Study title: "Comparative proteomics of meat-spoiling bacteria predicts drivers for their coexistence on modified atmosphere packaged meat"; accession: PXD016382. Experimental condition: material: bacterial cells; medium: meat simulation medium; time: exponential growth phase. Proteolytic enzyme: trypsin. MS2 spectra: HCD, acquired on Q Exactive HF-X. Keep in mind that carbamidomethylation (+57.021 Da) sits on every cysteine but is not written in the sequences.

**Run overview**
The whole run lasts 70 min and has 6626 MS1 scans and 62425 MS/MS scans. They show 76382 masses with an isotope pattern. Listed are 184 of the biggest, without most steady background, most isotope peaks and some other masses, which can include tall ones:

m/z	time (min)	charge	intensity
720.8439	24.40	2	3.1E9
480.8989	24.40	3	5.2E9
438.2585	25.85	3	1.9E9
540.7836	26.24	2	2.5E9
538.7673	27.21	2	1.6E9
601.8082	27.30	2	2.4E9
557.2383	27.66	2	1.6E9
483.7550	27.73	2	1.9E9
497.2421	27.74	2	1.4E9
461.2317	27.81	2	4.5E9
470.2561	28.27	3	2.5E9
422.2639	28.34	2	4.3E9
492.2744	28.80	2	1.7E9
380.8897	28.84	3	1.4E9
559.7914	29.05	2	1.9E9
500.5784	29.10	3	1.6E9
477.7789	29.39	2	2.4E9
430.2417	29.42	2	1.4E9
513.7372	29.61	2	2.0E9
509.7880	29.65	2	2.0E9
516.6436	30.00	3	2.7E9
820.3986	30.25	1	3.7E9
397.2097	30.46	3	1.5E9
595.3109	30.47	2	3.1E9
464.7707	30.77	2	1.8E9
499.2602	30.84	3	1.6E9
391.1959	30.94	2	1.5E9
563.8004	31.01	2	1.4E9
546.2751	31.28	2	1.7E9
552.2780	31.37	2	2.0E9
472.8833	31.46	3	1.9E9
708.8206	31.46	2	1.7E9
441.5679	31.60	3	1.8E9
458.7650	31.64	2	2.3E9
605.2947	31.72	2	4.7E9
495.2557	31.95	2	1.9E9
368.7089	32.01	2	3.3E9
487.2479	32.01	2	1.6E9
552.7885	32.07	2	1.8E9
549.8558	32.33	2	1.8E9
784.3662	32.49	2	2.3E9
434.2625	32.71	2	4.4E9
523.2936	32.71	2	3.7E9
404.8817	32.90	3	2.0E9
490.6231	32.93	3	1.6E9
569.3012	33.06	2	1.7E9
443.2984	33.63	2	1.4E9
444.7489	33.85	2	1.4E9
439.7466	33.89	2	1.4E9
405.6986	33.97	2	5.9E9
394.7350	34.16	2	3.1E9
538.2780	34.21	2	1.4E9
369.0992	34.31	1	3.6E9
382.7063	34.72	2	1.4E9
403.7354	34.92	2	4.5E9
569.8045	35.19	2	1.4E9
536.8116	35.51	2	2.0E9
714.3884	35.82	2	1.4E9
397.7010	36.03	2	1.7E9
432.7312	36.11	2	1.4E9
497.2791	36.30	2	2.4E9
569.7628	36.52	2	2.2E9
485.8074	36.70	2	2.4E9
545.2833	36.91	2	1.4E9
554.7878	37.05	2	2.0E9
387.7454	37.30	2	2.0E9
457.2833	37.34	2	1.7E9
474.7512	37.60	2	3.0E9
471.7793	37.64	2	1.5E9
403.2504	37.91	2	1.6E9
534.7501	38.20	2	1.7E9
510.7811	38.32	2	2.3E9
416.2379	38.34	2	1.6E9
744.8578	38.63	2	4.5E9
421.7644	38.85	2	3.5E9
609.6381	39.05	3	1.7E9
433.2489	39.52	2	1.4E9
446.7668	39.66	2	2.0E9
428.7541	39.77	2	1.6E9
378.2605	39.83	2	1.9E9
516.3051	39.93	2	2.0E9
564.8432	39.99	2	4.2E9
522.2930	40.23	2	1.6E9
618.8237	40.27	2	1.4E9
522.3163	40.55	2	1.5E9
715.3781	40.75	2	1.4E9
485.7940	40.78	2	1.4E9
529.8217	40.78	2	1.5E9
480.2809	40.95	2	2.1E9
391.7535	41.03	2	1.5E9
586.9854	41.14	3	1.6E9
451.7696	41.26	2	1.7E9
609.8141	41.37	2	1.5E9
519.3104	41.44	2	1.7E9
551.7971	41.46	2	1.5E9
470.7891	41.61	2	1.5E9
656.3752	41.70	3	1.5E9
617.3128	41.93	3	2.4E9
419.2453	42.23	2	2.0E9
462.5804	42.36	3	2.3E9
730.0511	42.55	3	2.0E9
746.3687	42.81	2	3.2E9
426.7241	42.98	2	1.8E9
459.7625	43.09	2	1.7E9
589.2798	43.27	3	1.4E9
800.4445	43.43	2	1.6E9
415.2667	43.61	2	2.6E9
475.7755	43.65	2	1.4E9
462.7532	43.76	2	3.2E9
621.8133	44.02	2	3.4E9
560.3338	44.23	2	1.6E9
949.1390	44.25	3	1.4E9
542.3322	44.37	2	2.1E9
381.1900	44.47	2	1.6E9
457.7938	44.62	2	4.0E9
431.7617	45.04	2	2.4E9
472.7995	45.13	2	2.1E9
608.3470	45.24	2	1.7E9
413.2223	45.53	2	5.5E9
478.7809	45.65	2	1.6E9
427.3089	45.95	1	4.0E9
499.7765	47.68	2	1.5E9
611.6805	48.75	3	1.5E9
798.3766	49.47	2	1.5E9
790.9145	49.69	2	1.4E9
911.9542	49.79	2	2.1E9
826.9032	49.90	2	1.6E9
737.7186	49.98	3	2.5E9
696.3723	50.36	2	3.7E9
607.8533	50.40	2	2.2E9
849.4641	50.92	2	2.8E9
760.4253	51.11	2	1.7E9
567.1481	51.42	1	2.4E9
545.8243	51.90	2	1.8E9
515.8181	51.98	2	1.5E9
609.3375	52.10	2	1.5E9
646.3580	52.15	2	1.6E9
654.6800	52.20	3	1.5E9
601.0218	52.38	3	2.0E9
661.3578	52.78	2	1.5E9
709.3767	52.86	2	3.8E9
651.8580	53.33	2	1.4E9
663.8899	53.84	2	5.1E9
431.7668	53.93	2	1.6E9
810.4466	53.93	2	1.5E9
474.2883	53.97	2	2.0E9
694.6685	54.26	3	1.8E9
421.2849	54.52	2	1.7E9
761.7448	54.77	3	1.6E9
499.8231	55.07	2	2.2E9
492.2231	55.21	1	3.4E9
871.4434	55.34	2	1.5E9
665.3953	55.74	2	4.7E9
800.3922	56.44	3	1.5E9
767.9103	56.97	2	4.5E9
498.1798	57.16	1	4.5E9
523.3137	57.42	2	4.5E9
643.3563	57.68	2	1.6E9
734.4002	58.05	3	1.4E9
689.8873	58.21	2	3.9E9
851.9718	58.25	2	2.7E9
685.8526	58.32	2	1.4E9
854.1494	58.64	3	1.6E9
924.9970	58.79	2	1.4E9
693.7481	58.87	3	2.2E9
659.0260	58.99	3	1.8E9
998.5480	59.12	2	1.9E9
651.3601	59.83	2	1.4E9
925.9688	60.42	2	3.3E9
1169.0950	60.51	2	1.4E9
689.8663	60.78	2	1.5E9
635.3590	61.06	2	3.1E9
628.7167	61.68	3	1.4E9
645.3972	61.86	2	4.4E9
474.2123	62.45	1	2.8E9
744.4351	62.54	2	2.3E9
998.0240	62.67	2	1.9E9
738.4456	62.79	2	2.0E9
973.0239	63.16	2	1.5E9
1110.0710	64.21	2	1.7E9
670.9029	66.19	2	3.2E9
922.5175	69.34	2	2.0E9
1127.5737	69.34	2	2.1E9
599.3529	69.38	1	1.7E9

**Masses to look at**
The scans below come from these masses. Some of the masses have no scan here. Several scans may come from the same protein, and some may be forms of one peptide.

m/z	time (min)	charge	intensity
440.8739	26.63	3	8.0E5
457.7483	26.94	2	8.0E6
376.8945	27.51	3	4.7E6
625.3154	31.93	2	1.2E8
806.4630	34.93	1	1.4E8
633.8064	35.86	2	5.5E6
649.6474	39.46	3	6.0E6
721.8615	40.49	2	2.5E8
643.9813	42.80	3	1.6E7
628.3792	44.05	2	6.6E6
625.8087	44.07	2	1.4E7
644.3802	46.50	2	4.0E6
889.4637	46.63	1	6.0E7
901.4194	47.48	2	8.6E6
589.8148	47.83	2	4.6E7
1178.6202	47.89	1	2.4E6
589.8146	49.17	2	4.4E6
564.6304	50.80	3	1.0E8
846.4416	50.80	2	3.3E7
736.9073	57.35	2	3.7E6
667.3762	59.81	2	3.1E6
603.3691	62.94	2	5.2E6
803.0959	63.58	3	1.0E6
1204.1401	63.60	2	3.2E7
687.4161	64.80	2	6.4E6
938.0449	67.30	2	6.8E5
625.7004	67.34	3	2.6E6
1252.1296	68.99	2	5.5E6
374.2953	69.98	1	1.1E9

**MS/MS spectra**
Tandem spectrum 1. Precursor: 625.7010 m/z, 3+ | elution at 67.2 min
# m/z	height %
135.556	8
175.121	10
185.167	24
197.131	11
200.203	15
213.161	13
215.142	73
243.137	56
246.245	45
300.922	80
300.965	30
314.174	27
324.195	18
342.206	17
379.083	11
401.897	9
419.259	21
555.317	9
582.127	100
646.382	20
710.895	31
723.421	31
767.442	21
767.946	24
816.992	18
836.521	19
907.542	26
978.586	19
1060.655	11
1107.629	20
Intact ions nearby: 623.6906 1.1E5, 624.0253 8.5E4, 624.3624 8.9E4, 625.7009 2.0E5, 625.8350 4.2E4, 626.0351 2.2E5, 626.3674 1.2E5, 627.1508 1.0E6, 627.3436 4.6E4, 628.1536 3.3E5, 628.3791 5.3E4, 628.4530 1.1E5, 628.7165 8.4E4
Assignments: 175.12 y1, 185.17 IV-CO internal, 213.16 IV internal, 215.14 a2, 243.14 b2, 314.17 IEA internal, 324.20 b3-H2O, 342.21 b3, 646.38 y12(2+), 710.90 y13(2+), 723.42 y6, 767.44 y14(2+), 767.95 y14(2+) M+1, 816.99 y15(2+), 836.52 y7, 907.54 y8, 978.59 y9, 1107.63 y10
Possible peptides:
1. EIVIEALEAALVSAYKR, confident, 99%
Protein: Transcription termination/antitermination protein NusA (nusA, A0AAW9JU36)

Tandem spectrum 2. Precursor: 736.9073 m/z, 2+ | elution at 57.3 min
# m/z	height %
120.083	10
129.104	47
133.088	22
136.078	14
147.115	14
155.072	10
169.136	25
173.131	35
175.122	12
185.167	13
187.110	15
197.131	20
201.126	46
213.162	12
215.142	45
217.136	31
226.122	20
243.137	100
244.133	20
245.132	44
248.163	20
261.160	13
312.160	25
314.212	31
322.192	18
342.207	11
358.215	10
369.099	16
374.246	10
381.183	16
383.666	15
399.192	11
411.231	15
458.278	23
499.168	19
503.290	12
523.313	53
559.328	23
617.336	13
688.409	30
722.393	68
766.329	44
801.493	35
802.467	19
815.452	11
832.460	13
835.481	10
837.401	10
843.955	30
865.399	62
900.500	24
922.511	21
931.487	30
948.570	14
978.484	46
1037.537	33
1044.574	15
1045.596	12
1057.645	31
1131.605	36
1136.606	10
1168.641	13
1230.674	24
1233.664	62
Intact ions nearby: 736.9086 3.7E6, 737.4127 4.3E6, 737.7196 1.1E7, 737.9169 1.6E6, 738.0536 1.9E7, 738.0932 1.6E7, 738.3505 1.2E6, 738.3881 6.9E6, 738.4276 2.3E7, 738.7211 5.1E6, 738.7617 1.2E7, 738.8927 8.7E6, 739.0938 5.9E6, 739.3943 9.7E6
Assignments: 129.10 y1-H2O, 147.12 y1, 215.14 a2, 243.14 b2, 244.13 y2-NH3, 261.16 y2, 314.21 a3, 342.21 b3, 374.25 y3, 411.23 b4-H2O, 503.29 y4, 931.49 y8, 1044.57 y9, 1131.61 y10, 1230.67 y11
Possible peptides:
1. LEVSIEDALELNK, confident, 99%
Protein: Transcription termination/antitermination protein NusA (nusA, A0AAW9JU36)
Probably co-isolated: HDDMPIGVLPVDSIYTPVSR (3+), giving 175.12 y1, 458.28 y4, 499.17 b4, 559.33 y5, 722.39 y6, 766.33 b7, 835.48 y7, 865.40 b8, 922.51 y8, 978.48 b9, 1037.54 y9, 1136.61 y10, 1233.66 y11

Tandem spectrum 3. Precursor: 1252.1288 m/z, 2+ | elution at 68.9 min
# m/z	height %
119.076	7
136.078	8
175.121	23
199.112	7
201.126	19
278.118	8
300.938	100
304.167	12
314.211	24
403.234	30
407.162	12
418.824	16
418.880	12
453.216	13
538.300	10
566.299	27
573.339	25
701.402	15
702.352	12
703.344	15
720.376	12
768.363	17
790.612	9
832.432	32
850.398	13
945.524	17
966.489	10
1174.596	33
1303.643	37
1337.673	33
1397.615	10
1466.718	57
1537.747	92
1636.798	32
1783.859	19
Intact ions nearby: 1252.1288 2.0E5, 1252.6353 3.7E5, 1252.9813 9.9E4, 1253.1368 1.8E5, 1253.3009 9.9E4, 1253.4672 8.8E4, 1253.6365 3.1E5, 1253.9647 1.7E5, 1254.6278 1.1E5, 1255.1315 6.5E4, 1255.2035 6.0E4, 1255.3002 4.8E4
Assignments: 136.08 imm. Y, 175.12 y1, 201.13 b2, 278.12 YN internal, 304.17 y2, 314.21 b3, 403.23 y3, 407.16 YNE internal, 573.34 y5, 701.40 y6, 702.35 b6-H2O, 703.34 b6-NH3, 720.38 b6, 832.43 y7, 850.40 b7-NH3, 945.52 y8, 966.49 b8, 1174.60 y10, 1303.64 y11, 1466.72 y12, 1537.75 y13, 1636.80 y14, 1783.86 y15
Possible peptides:
1. SIIYNEFVAYENDIMQGIVER, confident, 99%
Protein: Transcription termination/antitermination protein NusA (nusA, A0AAW9JU36)

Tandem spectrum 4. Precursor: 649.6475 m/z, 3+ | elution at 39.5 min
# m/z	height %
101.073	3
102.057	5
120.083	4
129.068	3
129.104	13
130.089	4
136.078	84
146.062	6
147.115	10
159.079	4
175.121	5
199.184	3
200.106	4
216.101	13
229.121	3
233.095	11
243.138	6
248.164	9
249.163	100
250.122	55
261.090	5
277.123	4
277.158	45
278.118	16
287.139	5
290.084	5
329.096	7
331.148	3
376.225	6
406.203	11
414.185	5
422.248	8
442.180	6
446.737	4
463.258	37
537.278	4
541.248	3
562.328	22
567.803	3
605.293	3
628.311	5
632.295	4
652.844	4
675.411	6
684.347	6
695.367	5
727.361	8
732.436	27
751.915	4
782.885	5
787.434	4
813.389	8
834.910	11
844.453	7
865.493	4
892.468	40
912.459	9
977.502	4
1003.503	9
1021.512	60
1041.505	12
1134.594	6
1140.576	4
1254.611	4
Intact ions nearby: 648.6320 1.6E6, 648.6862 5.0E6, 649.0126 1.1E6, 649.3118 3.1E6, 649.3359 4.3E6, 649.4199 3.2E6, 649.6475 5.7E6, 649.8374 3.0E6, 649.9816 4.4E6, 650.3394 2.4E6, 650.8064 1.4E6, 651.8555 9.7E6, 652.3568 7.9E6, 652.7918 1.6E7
Assignments: 101.07 imm. Q, 102.06 imm. E, 120.08 imm. F, 129.10 y1-H2O, 130.09 y1-NH3, 136.08 imm. Y, 147.12 y1, 250.12 a2, 261.09 b2-NH3, 278.12 b2, 287.14 SQA internal, 422.25 y3, 537.28 y4, 684.35 y5, 695.37 y12-CH4SO(2+), 727.36 y12(2+), 782.89 y13-NH3(2+), 813.39 y6, 834.91 y14(2+), 912.46 y7, 977.50 y8-CH4SO, 1041.51 y8, 1140.58 y9, 1254.61 y10
Possible peptides:
1. NYSQAQNVEVEFDM[Oxidation]KK isolated at M+1, confident, 99%
Protein: Transcription termination/antitermination protein NusA (nusA, A0AAW9JU36)

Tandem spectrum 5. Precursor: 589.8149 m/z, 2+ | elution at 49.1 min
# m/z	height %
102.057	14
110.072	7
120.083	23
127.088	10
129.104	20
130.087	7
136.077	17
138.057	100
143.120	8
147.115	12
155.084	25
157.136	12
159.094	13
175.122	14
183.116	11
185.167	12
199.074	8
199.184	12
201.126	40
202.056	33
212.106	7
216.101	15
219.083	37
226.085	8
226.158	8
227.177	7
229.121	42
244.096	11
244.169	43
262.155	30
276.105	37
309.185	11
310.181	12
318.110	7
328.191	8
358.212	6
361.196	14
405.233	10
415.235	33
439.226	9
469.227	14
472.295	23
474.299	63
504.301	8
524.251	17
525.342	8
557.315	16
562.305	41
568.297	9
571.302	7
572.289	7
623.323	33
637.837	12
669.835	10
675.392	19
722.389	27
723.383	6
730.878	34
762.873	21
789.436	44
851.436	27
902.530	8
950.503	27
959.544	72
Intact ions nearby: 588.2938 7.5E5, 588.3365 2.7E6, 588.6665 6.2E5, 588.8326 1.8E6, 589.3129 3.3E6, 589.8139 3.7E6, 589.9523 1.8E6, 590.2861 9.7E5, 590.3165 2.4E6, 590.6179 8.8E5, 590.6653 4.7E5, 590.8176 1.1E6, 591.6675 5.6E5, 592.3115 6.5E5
Assignments: 102.06 a1, 120.08 imm. F, 175.12 y1, 201.13 a2, 229.12 b2, 262.16 y2, 310.18 b3-H2O, 328.19 b3, 439.23 b4-H2O, 524.25 y4, 623.32 y5, 722.39 y6, 851.44 y7, 950.50 y8
Possible peptides:
1. EVVEVVFDSR, confident, 98%
Protein: Transcription termination/antitermination protein NusA (nusA, A0AAW9JU36)
Probably co-isolated: AM[Oxidation]GLNLFGNPK (2+), giving 147.12 y1, 219.08 b2, 244.17 y2, 276.11 b3, 358.21 y3, 415.24 y4, 562.31 y5, 675.39 y6, 789.44 y7, 959.54 y9

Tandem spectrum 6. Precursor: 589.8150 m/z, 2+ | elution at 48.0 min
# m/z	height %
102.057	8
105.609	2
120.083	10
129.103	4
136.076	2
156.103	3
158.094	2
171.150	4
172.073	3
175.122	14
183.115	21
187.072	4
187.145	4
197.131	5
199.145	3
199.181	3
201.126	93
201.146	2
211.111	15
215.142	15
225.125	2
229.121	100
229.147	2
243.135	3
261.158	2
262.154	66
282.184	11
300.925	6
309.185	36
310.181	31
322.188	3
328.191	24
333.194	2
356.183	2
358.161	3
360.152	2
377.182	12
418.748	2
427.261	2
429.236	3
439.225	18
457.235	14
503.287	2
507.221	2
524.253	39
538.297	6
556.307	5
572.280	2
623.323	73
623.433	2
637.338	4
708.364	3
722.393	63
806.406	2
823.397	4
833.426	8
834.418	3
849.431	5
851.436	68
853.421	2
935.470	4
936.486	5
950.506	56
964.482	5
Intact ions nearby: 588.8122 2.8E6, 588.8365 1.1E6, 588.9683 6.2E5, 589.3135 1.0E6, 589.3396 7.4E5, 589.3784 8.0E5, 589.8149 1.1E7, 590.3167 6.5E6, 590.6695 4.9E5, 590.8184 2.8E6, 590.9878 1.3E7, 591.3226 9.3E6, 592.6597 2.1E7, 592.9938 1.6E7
The same precursor as scan 5. Shared peaks include scan 5's b3, y1, y2, y4, y5, y6, y7 and y8.
Assignments: 102.06 a1, 120.08 imm. F, 158.09 y1-NH3, 171.15 VV-CO internal, 175.12 y1, 199.15 VV internal, 201.13 a2, 211.11 b2-H2O, 229.12 b2, 262.15 y2, 310.18 b3-H2O, 328.19 b3, 360.15 y3-NH3, 377.18 y3, 427.26 VVEV internal, 439.23 b4-H2O, 457.24 b4, 507.22 y4-NH3, 524.25 y4, 538.30 b5-H2O, 556.31 b5, 623.32 y5, 722.39 y6, 833.43 y7-H2O, 851.44 y7, 950.51 y8
Possible peptides:
1. EVVEVVFDSR, confident, 99%
Protein: Transcription termination/antitermination protein NusA (nusA, A0AAW9JU36)

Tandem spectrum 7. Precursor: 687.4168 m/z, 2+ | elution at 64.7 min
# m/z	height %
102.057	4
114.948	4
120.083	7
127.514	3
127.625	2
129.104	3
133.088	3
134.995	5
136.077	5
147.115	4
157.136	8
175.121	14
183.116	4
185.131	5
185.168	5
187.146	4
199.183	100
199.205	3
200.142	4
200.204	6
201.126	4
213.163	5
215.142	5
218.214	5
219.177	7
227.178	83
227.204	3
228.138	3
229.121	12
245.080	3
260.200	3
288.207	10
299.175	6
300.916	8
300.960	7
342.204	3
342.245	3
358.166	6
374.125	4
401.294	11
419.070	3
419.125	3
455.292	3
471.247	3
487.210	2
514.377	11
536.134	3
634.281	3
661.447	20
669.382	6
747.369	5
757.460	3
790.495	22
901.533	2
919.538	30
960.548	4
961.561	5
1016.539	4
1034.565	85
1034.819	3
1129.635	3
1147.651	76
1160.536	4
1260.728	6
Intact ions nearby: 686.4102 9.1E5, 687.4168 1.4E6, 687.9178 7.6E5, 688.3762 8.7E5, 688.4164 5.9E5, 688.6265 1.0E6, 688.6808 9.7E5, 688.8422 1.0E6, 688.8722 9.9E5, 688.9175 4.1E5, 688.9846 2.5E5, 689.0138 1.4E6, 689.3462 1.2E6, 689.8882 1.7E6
Assignments: 102.06 imm. E, 120.08 imm. F, 175.12 y1, 199.18 a2, 201.13 ID-CO internal, 227.18 b2, 229.12 ID internal, 245.08 DE internal, 288.21 y2, 358.17 IDE internal, 374.13 DEE internal, 401.29 y3, 455.29 b4, 487.21 IDEE internal, 514.38 y4, 661.45 y5, 790.50 y6, 901.53 y7-H2O, 919.54 y7, 1034.57 y8, 1129.64 y9-H2O, 1147.65 y9, 1260.73 y10
Possible peptides:
1. LLIDEEFLLLR, confident, 99%
Protein: histidine kinase (RAK27_04970, A0AAW9JQX7)

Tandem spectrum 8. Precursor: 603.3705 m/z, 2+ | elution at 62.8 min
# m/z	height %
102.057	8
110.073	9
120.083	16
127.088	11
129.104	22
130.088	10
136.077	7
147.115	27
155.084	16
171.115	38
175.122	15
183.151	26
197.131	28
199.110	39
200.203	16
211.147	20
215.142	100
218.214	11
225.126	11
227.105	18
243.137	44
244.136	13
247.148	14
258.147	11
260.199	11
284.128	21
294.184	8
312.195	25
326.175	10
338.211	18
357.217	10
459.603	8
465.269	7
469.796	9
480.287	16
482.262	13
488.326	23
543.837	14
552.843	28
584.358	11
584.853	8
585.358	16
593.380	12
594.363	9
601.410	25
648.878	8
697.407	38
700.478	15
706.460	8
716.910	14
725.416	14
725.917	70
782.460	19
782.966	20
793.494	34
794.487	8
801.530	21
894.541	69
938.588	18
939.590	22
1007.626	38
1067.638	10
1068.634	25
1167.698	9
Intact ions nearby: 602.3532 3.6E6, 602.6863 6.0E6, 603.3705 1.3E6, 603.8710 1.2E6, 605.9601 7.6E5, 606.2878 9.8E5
Assignments: 129.10 y1-H2O, 130.09 y1-NH3, 136.08 imm. Y, 147.12 y1, 171.12 a2, 199.11 b2, 260.20 y2, 294.18 b3-H2O, 312.20 b3, 480.29 y4, 482.26 b5-H2O, 543.84 y10-H2O(2+), 552.84 y10(2+), 594.36 parent-H2O(2+), 706.46 y6, 793.49 y7, 894.54 y8, 1007.63 y9
Possible peptides:
1. TPLTSILGYLK, confident, 99%
Protein: histidine kinase (RAK27_04970, A0AAW9JQX7)

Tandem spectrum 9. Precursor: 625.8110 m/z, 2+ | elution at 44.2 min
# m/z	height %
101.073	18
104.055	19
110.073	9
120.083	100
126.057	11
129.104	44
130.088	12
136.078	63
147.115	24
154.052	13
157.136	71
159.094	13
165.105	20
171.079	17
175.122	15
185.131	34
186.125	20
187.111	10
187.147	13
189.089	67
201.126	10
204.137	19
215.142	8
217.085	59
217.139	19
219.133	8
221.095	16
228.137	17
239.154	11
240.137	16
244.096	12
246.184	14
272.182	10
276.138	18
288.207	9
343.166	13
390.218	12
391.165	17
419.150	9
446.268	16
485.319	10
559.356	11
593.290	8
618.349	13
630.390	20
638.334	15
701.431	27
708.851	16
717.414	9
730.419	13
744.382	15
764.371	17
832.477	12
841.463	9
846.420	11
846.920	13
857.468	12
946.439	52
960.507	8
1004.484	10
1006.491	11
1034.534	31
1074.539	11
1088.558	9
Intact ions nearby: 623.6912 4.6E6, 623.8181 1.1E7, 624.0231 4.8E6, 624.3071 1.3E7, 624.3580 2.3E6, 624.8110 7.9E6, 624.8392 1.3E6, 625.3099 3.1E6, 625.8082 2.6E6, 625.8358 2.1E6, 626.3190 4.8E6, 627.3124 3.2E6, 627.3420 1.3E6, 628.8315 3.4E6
Assignments: 104.06 imm. M, 129.10 y1-H2O, 130.09 y1-NH3, 147.12 y1, 189.09 a2, 217.09 b2, 246.18 y2, 419.15 b4, 446.27 y4, 559.36 y5, 630.39 y6, 701.43 y7, 832.48 y8, 1034.53 y10
Possible peptides:
1. SESDMAALAEVK, confident, 99%
Protein: Transcription termination/antitermination protein NusA (nusA, A0AAW9JU36)

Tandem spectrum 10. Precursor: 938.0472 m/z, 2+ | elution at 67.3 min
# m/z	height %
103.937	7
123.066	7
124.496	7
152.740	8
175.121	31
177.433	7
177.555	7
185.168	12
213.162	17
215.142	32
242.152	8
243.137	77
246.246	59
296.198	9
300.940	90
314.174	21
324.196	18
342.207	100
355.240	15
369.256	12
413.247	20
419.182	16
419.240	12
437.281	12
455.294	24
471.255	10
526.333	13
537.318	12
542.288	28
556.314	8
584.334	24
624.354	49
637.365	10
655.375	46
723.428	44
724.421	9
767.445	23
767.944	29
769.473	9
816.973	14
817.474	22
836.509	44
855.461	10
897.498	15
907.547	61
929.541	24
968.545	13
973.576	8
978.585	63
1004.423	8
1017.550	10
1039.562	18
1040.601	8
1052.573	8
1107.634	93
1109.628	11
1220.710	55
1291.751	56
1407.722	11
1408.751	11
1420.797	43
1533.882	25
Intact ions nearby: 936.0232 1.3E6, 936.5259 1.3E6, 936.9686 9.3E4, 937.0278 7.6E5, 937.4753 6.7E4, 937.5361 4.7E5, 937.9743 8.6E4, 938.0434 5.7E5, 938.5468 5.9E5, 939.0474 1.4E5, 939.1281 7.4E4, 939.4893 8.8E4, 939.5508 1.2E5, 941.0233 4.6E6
The same neutral mass as scan 1, at another charge and at about the same time. Recurring here: that scan's y1, y6, y7, y8, y9, y10, y14(2+) and y15(2+).
Assignments: 175.12 y1, 185.17 IV-CO internal, 213.16 IV internal, 215.14 a2, 243.14 b2, 314.17 IEA internal, 324.20 b3-H2O, 342.21 b3, 355.24 AALV internal, 413.25 VIEA internal, 437.28 b4-H2O, 455.29 b4, 537.32 y4, 584.33 b5, 624.35 y5, 637.37 b6-H2O, 655.38 b6, 723.43 y6, 767.45 y14(2+), 767.94 y14(2+) M+1, 816.97 y15(2+), 817.47 y15(2+) M+1, 836.51 y7, 897.50 b8, 907.55 y8, 929.54 parent-NH3(2+), 968.55 b9, 978.59 y9, 1107.63 y10, 1220.71 y11, 1291.75 y12, 1420.80 y13, 1533.88 y14
Possible peptides:
1. EIVIEALEAALVSAYKR, confident, 99%
Protein: Transcription termination/antitermination protein NusA (nusA, A0AAW9JU36)

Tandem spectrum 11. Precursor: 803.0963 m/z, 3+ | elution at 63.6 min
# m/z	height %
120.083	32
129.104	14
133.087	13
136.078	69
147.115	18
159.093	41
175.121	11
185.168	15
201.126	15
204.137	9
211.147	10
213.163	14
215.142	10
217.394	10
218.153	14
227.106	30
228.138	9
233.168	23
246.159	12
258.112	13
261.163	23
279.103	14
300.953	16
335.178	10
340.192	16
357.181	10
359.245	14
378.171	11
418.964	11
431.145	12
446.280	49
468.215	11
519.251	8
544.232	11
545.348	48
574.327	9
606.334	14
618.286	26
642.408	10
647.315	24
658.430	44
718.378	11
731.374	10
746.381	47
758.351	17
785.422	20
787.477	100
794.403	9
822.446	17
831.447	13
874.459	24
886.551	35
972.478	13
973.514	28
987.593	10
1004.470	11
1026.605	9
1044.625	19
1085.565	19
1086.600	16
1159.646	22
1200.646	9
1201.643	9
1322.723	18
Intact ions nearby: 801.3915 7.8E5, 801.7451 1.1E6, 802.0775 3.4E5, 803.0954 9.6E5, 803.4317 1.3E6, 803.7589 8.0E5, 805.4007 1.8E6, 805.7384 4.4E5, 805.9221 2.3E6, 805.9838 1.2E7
Assignments: 120.08 imm. F, 136.08 imm. Y, 175.12 y1, 185.17 IV-CO internal, 201.13 TV internal, 213.16 IV internal, 227.11 PE internal, 233.17 a2, 246.16 y2, 258.11 EQ internal, 261.16 b2, 279.10 YD internal, 340.19 PEI internal, 357.18 QEV internal, 359.25 y3, 446.28 y4, 545.35 y5, 618.29 PEIYD internal, 647.32 b5, 658.43 y6, 746.38 b6, 787.48 y7, 822.45 y15-H2O(2+), 831.45 y15(2+), 886.55 y8, 972.48 b8, 987.59 y9, 1026.61 y10-H2O, 1044.63 y10, 1085.57 b9, 1159.65 y11, 1322.72 y12
Possible peptides:
1. LFEQEVPEIYDGTVEIVSIAR, confident, 98%
Protein: Transcription termination/antitermination protein NusA (nusA, A0AAW9JU36)

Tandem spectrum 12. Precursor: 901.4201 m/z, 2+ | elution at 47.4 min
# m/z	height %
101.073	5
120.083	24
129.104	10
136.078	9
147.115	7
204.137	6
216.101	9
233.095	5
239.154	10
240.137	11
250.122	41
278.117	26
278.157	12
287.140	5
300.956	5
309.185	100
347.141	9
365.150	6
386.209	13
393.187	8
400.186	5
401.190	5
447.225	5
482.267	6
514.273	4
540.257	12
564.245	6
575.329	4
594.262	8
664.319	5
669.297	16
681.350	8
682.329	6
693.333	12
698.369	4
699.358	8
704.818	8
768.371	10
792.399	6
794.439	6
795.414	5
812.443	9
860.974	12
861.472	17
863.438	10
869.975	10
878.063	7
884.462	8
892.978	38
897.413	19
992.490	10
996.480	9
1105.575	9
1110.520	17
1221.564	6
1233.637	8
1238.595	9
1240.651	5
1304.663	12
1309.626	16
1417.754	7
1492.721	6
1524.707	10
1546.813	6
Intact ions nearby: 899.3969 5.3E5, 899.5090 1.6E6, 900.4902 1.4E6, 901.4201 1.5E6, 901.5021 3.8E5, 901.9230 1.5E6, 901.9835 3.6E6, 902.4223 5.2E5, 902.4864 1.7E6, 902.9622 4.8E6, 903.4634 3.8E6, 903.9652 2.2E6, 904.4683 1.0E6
Assignments: 101.07 imm. Q, 120.08 imm. F, 129.10 y1-H2O, 136.08 imm. Y, 147.12 y1, 250.12 a2, 278.12 b2, 278.16 y2, 287.14 SQA internal, 347.14 b3-H2O, 365.15 b3, 393.19 y3, 540.26 y4, 564.25 b5, 669.30 y5, 768.37 y6, 897.41 y7, 996.48 y8, 1110.52 y9, 1221.56 y10-NH3, 1238.60 y10, 1309.63 y11, 1524.71 y13
Possible peptides:
1. NYSQAQNVEVEFDMK, confident, 99%
Protein: Transcription termination/antitermination protein NusA (nusA, A0AAW9JU36)
Probably co-isolated: QKEIAQLEAVVM[Oxidation]NEGK (2+), giving 204.14 y2, 386.21 b3, 447.23 y4, 594.26 y5, 693.33 y6, 792.40 y7, 863.44 y8, 992.49 y9, 1105.58 y10, 1233.64 y11, 1304.66 y12, 1417.75 y13

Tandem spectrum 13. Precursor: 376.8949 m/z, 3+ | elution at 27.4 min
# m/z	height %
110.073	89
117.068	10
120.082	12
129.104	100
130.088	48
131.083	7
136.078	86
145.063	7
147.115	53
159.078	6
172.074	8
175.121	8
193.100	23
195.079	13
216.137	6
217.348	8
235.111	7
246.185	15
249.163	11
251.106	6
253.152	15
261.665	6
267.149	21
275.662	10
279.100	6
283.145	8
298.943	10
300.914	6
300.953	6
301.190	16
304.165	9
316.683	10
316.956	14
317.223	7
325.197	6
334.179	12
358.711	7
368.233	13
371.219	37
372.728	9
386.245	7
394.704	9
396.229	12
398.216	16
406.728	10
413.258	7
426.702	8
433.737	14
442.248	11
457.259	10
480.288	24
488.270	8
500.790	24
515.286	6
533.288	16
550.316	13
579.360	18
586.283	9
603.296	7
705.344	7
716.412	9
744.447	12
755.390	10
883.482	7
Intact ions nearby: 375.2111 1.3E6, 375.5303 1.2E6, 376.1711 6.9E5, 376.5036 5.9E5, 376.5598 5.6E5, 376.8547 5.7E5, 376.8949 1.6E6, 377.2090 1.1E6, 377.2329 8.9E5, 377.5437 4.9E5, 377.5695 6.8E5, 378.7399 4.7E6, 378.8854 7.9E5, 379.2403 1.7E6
Assignments: 110.07 imm. H, 129.10 y1-H2O, 130.09 y1-NH3, 136.08 imm. Y, 147.12 y1, 172.07 GN internal, 235.11 YA internal, 246.19 y2, 267.15 b5-NH3(2+), 275.66 b5(2+), 283.15 b3-NH3, 316.68 b6-NH3(2+), 317.22 y3, 325.20 b6(2+), 334.18 VYA internal, 358.71 y6(2+), 371.22 parent-NH3(3+), 396.23 b4-NH3, 398.22 b7-NH3(2+), 406.73 b7(2+), 413.26 b4, 433.74 b8-NH3(2+), 442.25 b8(2+), 480.29 y4, 500.79 y9(2+), 533.29 b5-NH3, 550.32 b5, 579.36 y5, 716.41 y6, 883.48 b8
Possible peptides:
1. KGNIHVYAVK, confident, 99%
Protein: Transcription termination/antitermination protein NusA (nusA, A0AAW9JU36)

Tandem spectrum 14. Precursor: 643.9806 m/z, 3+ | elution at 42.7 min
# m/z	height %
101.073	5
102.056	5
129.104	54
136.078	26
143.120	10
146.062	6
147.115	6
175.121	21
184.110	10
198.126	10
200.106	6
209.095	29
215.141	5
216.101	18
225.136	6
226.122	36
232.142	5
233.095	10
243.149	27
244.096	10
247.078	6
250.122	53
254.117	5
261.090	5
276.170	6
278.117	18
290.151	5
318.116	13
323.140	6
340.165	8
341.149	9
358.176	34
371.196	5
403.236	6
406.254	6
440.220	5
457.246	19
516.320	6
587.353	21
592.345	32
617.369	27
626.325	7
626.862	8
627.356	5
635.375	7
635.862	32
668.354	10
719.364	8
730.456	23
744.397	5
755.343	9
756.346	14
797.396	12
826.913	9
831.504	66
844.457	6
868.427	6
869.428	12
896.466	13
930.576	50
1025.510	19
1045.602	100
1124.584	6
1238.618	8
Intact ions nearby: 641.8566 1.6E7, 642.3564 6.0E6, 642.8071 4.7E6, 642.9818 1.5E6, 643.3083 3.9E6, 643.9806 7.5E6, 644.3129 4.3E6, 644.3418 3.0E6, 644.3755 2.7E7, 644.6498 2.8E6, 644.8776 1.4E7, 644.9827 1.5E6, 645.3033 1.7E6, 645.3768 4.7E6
Compared with scan 12, this peptide measures about 128.09 Da heavier. Shared peaks include that scan's b2 and y1. Moved by the same mass: that scan's y2 to 406.25 (y3 here), y4 to 668.35 (y5 here), y5 to 797.40 (y6 here), y6 to 896.47 (y7 here), y7 to 1025.51 (y8 here).
Assignments: 101.07 imm. Q, 102.06 imm. E, 129.10 y1-H2O, 136.08 imm. Y, 147.12 y1, 250.12 a2, 261.09 b2-NH3, 278.12 b2, 406.25 y3, 440.22 y7-NH3(2+), 668.35 y5, 719.36 y12(2+), 797.40 y6, 826.91 y14(2+), 896.47 y7, 1025.51 y8, 1124.58 y9, 1238.62 y10
Possible peptides:
1. NYSQAQNVEVEFDMKK, confident, 99%
Protein: Transcription termination/antitermination protein NusA (nusA, A0AAW9JU36)
Probably co-isolated: NKDVTITLIDR (2+), giving 175.12 y1, 243.15 b2, 290.15 y2, 358.18 b3, 403.24 y3, 457.25 b4, 516.32 y4, 617.37 y5, 730.46 y6, 831.50 y7, 930.58 y8, 1045.60 y9

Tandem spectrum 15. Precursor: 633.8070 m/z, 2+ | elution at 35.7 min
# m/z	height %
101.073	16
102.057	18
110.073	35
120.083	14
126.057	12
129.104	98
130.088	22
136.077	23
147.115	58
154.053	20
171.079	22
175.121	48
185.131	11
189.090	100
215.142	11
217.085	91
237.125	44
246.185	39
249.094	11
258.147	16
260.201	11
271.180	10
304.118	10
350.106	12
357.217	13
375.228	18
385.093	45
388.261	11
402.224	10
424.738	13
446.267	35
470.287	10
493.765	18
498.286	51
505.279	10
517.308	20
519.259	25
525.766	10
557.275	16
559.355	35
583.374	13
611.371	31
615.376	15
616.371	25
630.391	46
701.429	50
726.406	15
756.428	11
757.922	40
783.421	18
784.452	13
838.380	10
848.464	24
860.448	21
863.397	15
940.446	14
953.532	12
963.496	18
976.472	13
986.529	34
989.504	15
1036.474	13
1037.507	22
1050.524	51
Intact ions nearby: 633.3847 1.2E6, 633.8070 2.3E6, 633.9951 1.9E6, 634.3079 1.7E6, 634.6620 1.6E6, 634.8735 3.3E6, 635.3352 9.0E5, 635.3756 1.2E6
Relative to scan 9, this peptide measures about 15.99 Da heavier. Shared peaks include that scan's b2, y1, y2, y4, y5, y6 and y7. Shifted by that mass: scan 9's y8 to 848.46, y10 to 1050.52.
Assignments: 102.06 imm. E, 129.10 y1-H2O, 130.09 y1-NH3, 147.12 y1, 189.09 a2, 217.09 b2, 246.19 y2, 304.12 b3, 350.11 SDM[Oxidation] internal, 357.22 y3-H2O, 375.23 y3, 424.74 y8(2+), 446.27 y4, 493.77 y10-CH4SO(2+), 525.77 y10(2+), 559.36 y5, 630.39 y6, 701.43 y7, 848.46 y8, 963.50 y9, 986.53 y10-CH4SO, 1050.52 y10
Possible peptides:
1. SESDM[Oxidation]AALAEVK, confident, 99%
Protein: Transcription termination/antitermination protein NusA (nusA, A0AAW9JU36)

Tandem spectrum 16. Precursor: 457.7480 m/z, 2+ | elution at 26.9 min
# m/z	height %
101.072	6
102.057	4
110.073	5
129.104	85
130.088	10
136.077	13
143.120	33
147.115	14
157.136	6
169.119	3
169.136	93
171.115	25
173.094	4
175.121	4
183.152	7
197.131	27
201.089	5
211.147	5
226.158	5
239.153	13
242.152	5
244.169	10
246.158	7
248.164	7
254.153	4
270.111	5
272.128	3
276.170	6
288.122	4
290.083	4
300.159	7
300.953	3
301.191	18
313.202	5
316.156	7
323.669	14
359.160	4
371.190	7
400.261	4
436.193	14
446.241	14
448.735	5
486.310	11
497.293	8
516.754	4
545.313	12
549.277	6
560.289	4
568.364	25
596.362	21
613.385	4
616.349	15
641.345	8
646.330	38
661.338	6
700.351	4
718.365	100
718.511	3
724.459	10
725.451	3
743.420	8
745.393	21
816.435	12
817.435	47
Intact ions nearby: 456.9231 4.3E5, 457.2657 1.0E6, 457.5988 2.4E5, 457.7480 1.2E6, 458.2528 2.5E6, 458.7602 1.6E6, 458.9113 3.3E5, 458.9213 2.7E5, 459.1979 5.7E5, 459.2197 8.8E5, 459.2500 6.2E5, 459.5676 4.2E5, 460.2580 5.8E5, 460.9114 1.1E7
Assignments: 129.10 y1-H2O, 130.09 y1-NH3, 147.12 y1, 169.14 a2, 197.13 b2, 226.16 a3, 244.17 y2, 254.15 b3, 301.19 y3, 400.26 y4, 560.29 y5, 661.34 y6, 700.35 y7-H2O, 718.37 y7, 817.44 y8
Possible peptides:
1. PVGTCVGPK, confident, 99%
Protein: Transcription termination/antitermination protein NusA (nusA, A0AAW9JU36)

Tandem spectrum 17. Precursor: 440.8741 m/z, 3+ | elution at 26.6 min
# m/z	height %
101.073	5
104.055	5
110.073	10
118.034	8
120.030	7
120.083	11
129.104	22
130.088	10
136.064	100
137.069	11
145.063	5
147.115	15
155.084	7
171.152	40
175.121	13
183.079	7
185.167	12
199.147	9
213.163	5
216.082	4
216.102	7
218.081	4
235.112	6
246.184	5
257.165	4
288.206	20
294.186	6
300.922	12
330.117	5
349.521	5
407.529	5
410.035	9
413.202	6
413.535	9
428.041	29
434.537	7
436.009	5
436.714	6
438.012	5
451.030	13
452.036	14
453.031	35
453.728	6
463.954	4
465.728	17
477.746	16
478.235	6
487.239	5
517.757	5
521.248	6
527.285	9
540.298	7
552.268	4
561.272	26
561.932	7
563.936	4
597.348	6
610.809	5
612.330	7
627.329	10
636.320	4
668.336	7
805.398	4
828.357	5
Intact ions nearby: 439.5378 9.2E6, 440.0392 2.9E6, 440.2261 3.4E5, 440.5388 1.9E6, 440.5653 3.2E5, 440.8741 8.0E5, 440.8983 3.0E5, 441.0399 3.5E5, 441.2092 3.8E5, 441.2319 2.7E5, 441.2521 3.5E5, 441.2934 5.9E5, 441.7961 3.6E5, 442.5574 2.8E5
Assignments: 101.07 a1, 104.06 imm. M, 110.07 imm. H, 175.12 y1, 183.08 b2-NH3, 288.21 y2, 330.12 b3-NH3, 434.54 parent-H2O(3+), 436.71 y7(2+), 478.24 y8-H2O(2+), 487.24 y8(2+), 540.30 y4, 627.33 y5
Possible peptides:
1. QAM[Oxidation]TNMSHDLR isolated at M+1, fairly confident, 85%
Protein: histidine kinase (RAK27_04970, A0AAW9JQX7)

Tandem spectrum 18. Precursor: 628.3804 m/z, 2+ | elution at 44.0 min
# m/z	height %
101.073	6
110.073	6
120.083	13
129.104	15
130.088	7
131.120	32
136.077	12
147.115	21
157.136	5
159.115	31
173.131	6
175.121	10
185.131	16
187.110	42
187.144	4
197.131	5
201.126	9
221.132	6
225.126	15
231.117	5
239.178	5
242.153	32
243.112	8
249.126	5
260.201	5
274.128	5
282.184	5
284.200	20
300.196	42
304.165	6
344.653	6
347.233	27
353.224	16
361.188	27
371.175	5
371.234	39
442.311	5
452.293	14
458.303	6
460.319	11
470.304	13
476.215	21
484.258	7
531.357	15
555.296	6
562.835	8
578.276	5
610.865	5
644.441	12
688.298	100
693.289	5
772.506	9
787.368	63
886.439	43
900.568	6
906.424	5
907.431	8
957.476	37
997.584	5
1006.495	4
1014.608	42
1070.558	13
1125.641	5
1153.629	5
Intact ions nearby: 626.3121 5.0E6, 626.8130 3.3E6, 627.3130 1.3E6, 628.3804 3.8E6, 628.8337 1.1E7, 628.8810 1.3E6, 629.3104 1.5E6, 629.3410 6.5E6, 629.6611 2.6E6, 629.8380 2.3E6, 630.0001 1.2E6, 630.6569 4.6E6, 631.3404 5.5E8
Assignments: 101.07 imm. Q, 129.10 y1-H2O, 130.09 y1-NH3, 147.12 y1, 225.13 b2-NH3, 242.15 b2, 260.20 y2, 347.23 y3, 371.18 QNQ internal, 442.31 y4-H2O, 460.32 y4, 484.26 b4, 531.36 y5, 562.84 y10-H2O(2+), 644.44 y6, 772.51 y7, 900.57 y8, 997.58 y9-NH3, 1014.61 y9, 1125.64 y10-NH3
Possible peptides:
1. LQNQQLAISIK, confident, 99%
Protein: histidine kinase (RAK27_04970, A0AAW9JQX7)

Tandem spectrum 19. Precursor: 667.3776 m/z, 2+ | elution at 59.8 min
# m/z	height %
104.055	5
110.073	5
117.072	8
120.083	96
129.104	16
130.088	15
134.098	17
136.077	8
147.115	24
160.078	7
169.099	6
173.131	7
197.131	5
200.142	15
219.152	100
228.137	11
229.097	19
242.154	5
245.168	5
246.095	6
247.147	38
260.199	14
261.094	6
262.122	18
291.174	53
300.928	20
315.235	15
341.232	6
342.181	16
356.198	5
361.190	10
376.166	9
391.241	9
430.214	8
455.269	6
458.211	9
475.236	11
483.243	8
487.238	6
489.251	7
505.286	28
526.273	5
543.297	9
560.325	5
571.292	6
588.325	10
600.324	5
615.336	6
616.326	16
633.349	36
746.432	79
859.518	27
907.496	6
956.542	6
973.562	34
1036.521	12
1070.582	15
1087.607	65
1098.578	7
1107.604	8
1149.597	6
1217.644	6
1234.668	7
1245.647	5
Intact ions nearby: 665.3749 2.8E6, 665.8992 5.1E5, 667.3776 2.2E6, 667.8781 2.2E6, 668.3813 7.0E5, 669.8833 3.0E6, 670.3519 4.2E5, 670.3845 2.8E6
Assignments: 104.06 imm. M, 120.08 imm. F, 129.10 y1-H2O, 130.09 y1-NH3, 147.12 y1, 200.14 NL-CO internal, 219.15 a2, 228.14 NL internal, 229.10 NN internal, 242.15 LQ internal, 246.10 NM internal, 247.15 b2, 260.20 y2, 262.12 FN internal, 342.18 NNL internal, 356.20 LQN internal, 361.19 b3, 376.17 FNN internal, 391.24 y3, 455.27 NNLL internal, 458.21 b4-NH3, 475.24 b4, 487.24 LQNM internal, 489.25 FNNL internal, 505.29 y4, 560.33 a5, 571.29 b5-NH3, 588.33 b5, 616.33 y5-NH3, 633.35 y5, 746.43 y6, 859.52 y7, 956.54 y8-NH3, 973.56 y8, 1070.58 y9-NH3, 1087.61 y9, 1217.64 y10-NH3, 1234.67 y10
Possible peptides:
1. VFNNLLQNMLK, confident, 99%
Protein: histidine kinase (RAK27_04970, A0AAW9JQX7)

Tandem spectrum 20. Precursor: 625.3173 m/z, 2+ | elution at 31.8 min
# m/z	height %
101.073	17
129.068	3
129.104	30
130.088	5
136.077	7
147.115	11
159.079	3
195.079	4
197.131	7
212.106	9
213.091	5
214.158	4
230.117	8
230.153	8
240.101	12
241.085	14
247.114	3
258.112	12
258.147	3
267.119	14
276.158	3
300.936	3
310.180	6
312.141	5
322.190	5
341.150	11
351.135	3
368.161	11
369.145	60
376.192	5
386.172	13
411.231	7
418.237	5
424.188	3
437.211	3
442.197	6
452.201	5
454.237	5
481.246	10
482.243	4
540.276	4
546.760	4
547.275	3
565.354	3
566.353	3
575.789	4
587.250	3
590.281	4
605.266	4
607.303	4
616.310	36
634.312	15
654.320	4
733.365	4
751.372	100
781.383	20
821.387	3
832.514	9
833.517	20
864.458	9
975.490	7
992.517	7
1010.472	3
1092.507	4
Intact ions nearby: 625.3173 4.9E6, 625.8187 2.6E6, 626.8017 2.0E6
Assignments: 101.07 a1, 129.10 y1-H2O, 130.09 y1-NH3, 136.08 imm. Y, 147.12 y1, 212.11 PN internal, 230.12 a2, 240.10 b2-H2O, 241.09 b2-NH3, 258.11 b2, 310.18 y2, 341.15 PNE internal, 368.16 b3-H2O, 369.15 b3-NH3, 376.19 y6(2+), 386.17 b3, 411.23 y3, 442.20 PNET internal, 454.24 IPNE internal, 481.25 b4-H2O, 540.28 y4, 605.27 PNETY internal, 616.31 parent-H2O(2+), 654.32 y5, 733.37 y6-H2O, 751.37 y6, 821.39 b7-H2O, 864.46 y7, 975.49 y8-NH3, 992.52 y8
Possible peptides:
1. QEQIPNETYK, confident, 99%
Protein: Transcription termination/antitermination protein NusA (nusA, A0AAW9JU36)

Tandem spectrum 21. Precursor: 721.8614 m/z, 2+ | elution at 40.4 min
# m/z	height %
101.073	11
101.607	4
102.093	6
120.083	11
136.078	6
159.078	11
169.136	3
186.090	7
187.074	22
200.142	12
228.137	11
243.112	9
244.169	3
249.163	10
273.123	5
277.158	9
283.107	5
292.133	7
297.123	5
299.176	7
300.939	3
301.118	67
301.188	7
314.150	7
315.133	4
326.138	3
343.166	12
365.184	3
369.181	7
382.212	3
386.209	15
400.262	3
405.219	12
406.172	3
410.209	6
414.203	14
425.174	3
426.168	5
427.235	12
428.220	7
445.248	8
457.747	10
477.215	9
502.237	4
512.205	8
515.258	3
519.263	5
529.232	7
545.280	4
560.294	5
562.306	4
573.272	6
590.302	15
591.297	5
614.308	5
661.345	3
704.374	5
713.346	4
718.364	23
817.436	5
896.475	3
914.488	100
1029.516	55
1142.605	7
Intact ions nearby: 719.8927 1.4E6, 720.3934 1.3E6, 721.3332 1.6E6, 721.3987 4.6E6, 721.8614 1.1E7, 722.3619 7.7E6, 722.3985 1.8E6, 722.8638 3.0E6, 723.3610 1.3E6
Relative to scan 16, the neutral mass is about 528.23 Da heavier. Shared peaks include scan 16's y2, y3, y4, y5, y6, y7 and y8.
Assignments: 159.08 a2, 186.09 AN internal, 187.07 b2, 200.14 NI-CO internal, 228.14 NI internal, 244.17 y2, 273.12 a3, 283.11 b3-H2O, 299.18 ANI internal, 301.12 b3, 301.19 y3, 343.17 NID internal, 369.18 DPVG internal, 386.21 a4, 400.26 y4, 414.20 b4, 457.75 y9(2+), 512.21 b5-NH3, 515.26 y10(2+), 529.23 b5, 560.29 y5, 614.31 PVGTCV internal, 661.35 y6, 713.35 parent-NH3(2+), 718.36 y7, 817.44 y8, 896.48 y9-H2O, 914.49 y9, 1029.52 y10, 1142.61 y11
Possible peptides:
1. DANIDPVGTCVGPK, confident, 99%
Protein: Transcription termination/antitermination protein NusA (nusA, A0AAW9JU36)

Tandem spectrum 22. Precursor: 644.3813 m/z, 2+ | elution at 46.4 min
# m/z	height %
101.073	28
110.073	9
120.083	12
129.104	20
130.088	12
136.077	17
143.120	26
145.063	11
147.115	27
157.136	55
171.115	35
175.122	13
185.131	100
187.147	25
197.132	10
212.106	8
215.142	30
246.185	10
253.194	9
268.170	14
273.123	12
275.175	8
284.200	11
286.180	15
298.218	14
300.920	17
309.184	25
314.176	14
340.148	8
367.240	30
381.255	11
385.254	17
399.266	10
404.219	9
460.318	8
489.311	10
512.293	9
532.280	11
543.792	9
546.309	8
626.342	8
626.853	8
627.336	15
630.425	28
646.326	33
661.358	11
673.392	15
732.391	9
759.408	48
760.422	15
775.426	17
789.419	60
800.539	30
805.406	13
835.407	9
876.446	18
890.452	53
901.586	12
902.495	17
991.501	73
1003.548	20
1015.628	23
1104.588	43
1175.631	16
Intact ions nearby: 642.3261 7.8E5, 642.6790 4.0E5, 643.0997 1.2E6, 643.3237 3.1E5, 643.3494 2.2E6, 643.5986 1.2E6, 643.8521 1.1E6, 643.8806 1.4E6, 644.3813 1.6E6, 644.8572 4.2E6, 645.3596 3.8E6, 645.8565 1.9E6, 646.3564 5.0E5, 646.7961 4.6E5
Assignments: 101.07 imm. Q, 129.10 y1-H2O, 130.09 y1-NH3, 145.06 b2, 147.12 y1, 246.19 y2, 273.12 b3, 460.32 y4, 630.43 y6, 800.54 y8, 901.59 y9, 1015.63 y10
Possible peptides:
1. SGQNTGLGLTIVK, fairly confident, 90%
Protein: histidine kinase (RAK27_04970, A0AAW9JQX7)
Probably co-isolated: IALTMLNQEQK (2+), giving 185.13 b2, 275.18 y2, 298.22 b3, 399.27 b4, 404.22 y3, 532.28 y4, 646.33 y5, 759.41 y6, 890.45 y7, 991.50 y8, 1104.59 y9, 1175.63 y10

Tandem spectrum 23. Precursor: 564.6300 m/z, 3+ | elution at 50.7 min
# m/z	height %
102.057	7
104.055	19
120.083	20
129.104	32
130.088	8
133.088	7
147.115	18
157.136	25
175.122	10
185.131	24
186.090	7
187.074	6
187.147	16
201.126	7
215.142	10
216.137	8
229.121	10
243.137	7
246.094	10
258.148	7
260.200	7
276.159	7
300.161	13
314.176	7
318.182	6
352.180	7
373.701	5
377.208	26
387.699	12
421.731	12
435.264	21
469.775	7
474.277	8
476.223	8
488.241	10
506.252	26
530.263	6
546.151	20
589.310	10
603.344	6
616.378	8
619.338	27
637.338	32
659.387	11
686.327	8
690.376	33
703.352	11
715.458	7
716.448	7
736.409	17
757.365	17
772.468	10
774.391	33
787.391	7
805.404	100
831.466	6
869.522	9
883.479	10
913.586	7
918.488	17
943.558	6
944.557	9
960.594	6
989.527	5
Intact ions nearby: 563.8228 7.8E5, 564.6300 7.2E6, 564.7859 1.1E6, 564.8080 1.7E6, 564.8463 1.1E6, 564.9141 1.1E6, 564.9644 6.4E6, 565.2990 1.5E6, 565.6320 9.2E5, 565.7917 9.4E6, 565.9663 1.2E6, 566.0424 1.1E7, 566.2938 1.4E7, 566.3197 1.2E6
Assignments: 102.06 imm. E, 104.06 imm. M, 129.10 y1-H2O, 130.09 y1-NH3, 147.12 y1, 157.14 AL-CO internal, 185.13 AL internal, 186.09 NA internal, 187.07 DA internal, 201.13 LD-CO internal, 215.14 LE-CO internal, 216.14 b2, 229.12 LD internal, 243.14 LE internal, 258.15 y2-H2O, 276.16 y2, 300.16 ALD internal, 314.18 ALE internal, 352.18 b6(2+), 377.21 y3, 387.70 b7(2+), 476.22 b4, 488.24 y4-H2O, 506.25 y4, 589.31 b5, 619.34 y5, 686.33 b6-NH3, 690.38 y6, 703.35 b6, 757.37 b7-NH3, 774.39 b7, 787.39 y7-H2O, 805.40 y7, 918.49 y8, 989.53 y9
Possible peptides:
1. SKEMLNALDALETEK, confident, 99%
Protein: Transcription termination/antitermination protein NusA (nusA, A0AAW9JU36)

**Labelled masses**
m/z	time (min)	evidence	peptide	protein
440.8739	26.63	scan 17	QAM[Oxidation]TNMSHDLR isolated at M+1	histidine kinase (A0AAW9JQX7)
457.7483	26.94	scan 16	PVGTCVGPK	nusA
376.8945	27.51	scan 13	KGNIHVYAVK	nusA
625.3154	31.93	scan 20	QEQIPNETYK	nusA
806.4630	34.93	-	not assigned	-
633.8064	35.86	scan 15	SESDM[Oxidation]AALAEVK	nusA
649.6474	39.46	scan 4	NYSQAQNVEVEFDM[Oxidation]KK isolated at M+1	nusA
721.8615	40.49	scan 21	DANIDPVGTCVGPK	nusA
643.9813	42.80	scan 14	NYSQAQNVEVEFDMKK	nusA
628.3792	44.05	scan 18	LQNQQLAISIK	histidine kinase (A0AAW9JQX7)
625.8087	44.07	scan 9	SESDMAALAEVK	nusA
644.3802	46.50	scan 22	SGQNTGLGLTIVK	histidine kinase (A0AAW9JQX7)
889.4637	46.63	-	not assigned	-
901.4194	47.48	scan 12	NYSQAQNVEVEFDMK	nusA
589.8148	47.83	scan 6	EVVEVVFDSR	nusA
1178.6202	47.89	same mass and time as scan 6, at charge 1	EVVEVVFDSR	nusA
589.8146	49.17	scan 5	EVVEVVFDSR	nusA
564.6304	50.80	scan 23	SKEMLNALDALETEK	nusA
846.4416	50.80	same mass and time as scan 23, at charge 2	SKEMLNALDALETEK	nusA
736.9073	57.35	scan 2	LEVSIEDALELNK	nusA
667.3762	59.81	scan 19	VFNNLLQNMLK	histidine kinase (A0AAW9JQX7)
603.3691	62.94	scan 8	TPLTSILGYLK	histidine kinase (A0AAW9JQX7)
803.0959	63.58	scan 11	LFEQEVPEIYDGTVEIVSIAR	nusA
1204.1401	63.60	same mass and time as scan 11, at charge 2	LFEQEVPEIYDGTVEIVSIAR	nusA
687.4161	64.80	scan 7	LLIDEEFLLLR	histidine kinase (A0AAW9JQX7)
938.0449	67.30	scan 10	EIVIEALEAALVSAYKR	nusA
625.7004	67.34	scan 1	EIVIEALEAALVSAYKR	nusA
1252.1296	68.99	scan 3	SIIYNEFVAYENDIMQGIVER	nusA
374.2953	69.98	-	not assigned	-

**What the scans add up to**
- Scans 1, 2, 3, 4, 5, 6, 9, 10, 11, 12, 13, 14, 15, 16, 20, 21 and 23: 13 peptides of Transcription termination/antitermination protein NusA (nusA, A0AAW9JU36). These scans cover residues 2-16, 21-85, 124-144, 164-173, 207-227, 241-254 and 339-350 of its 425 residues.
- Scans 7, 8, 17, 18, 19 and 22: 6 peptides of histidine kinase (RAK27_04970, A0AAW9JQX7). These scans cover residues 73-105, 201-211, 261-273 and 287-297 of its 302 residues.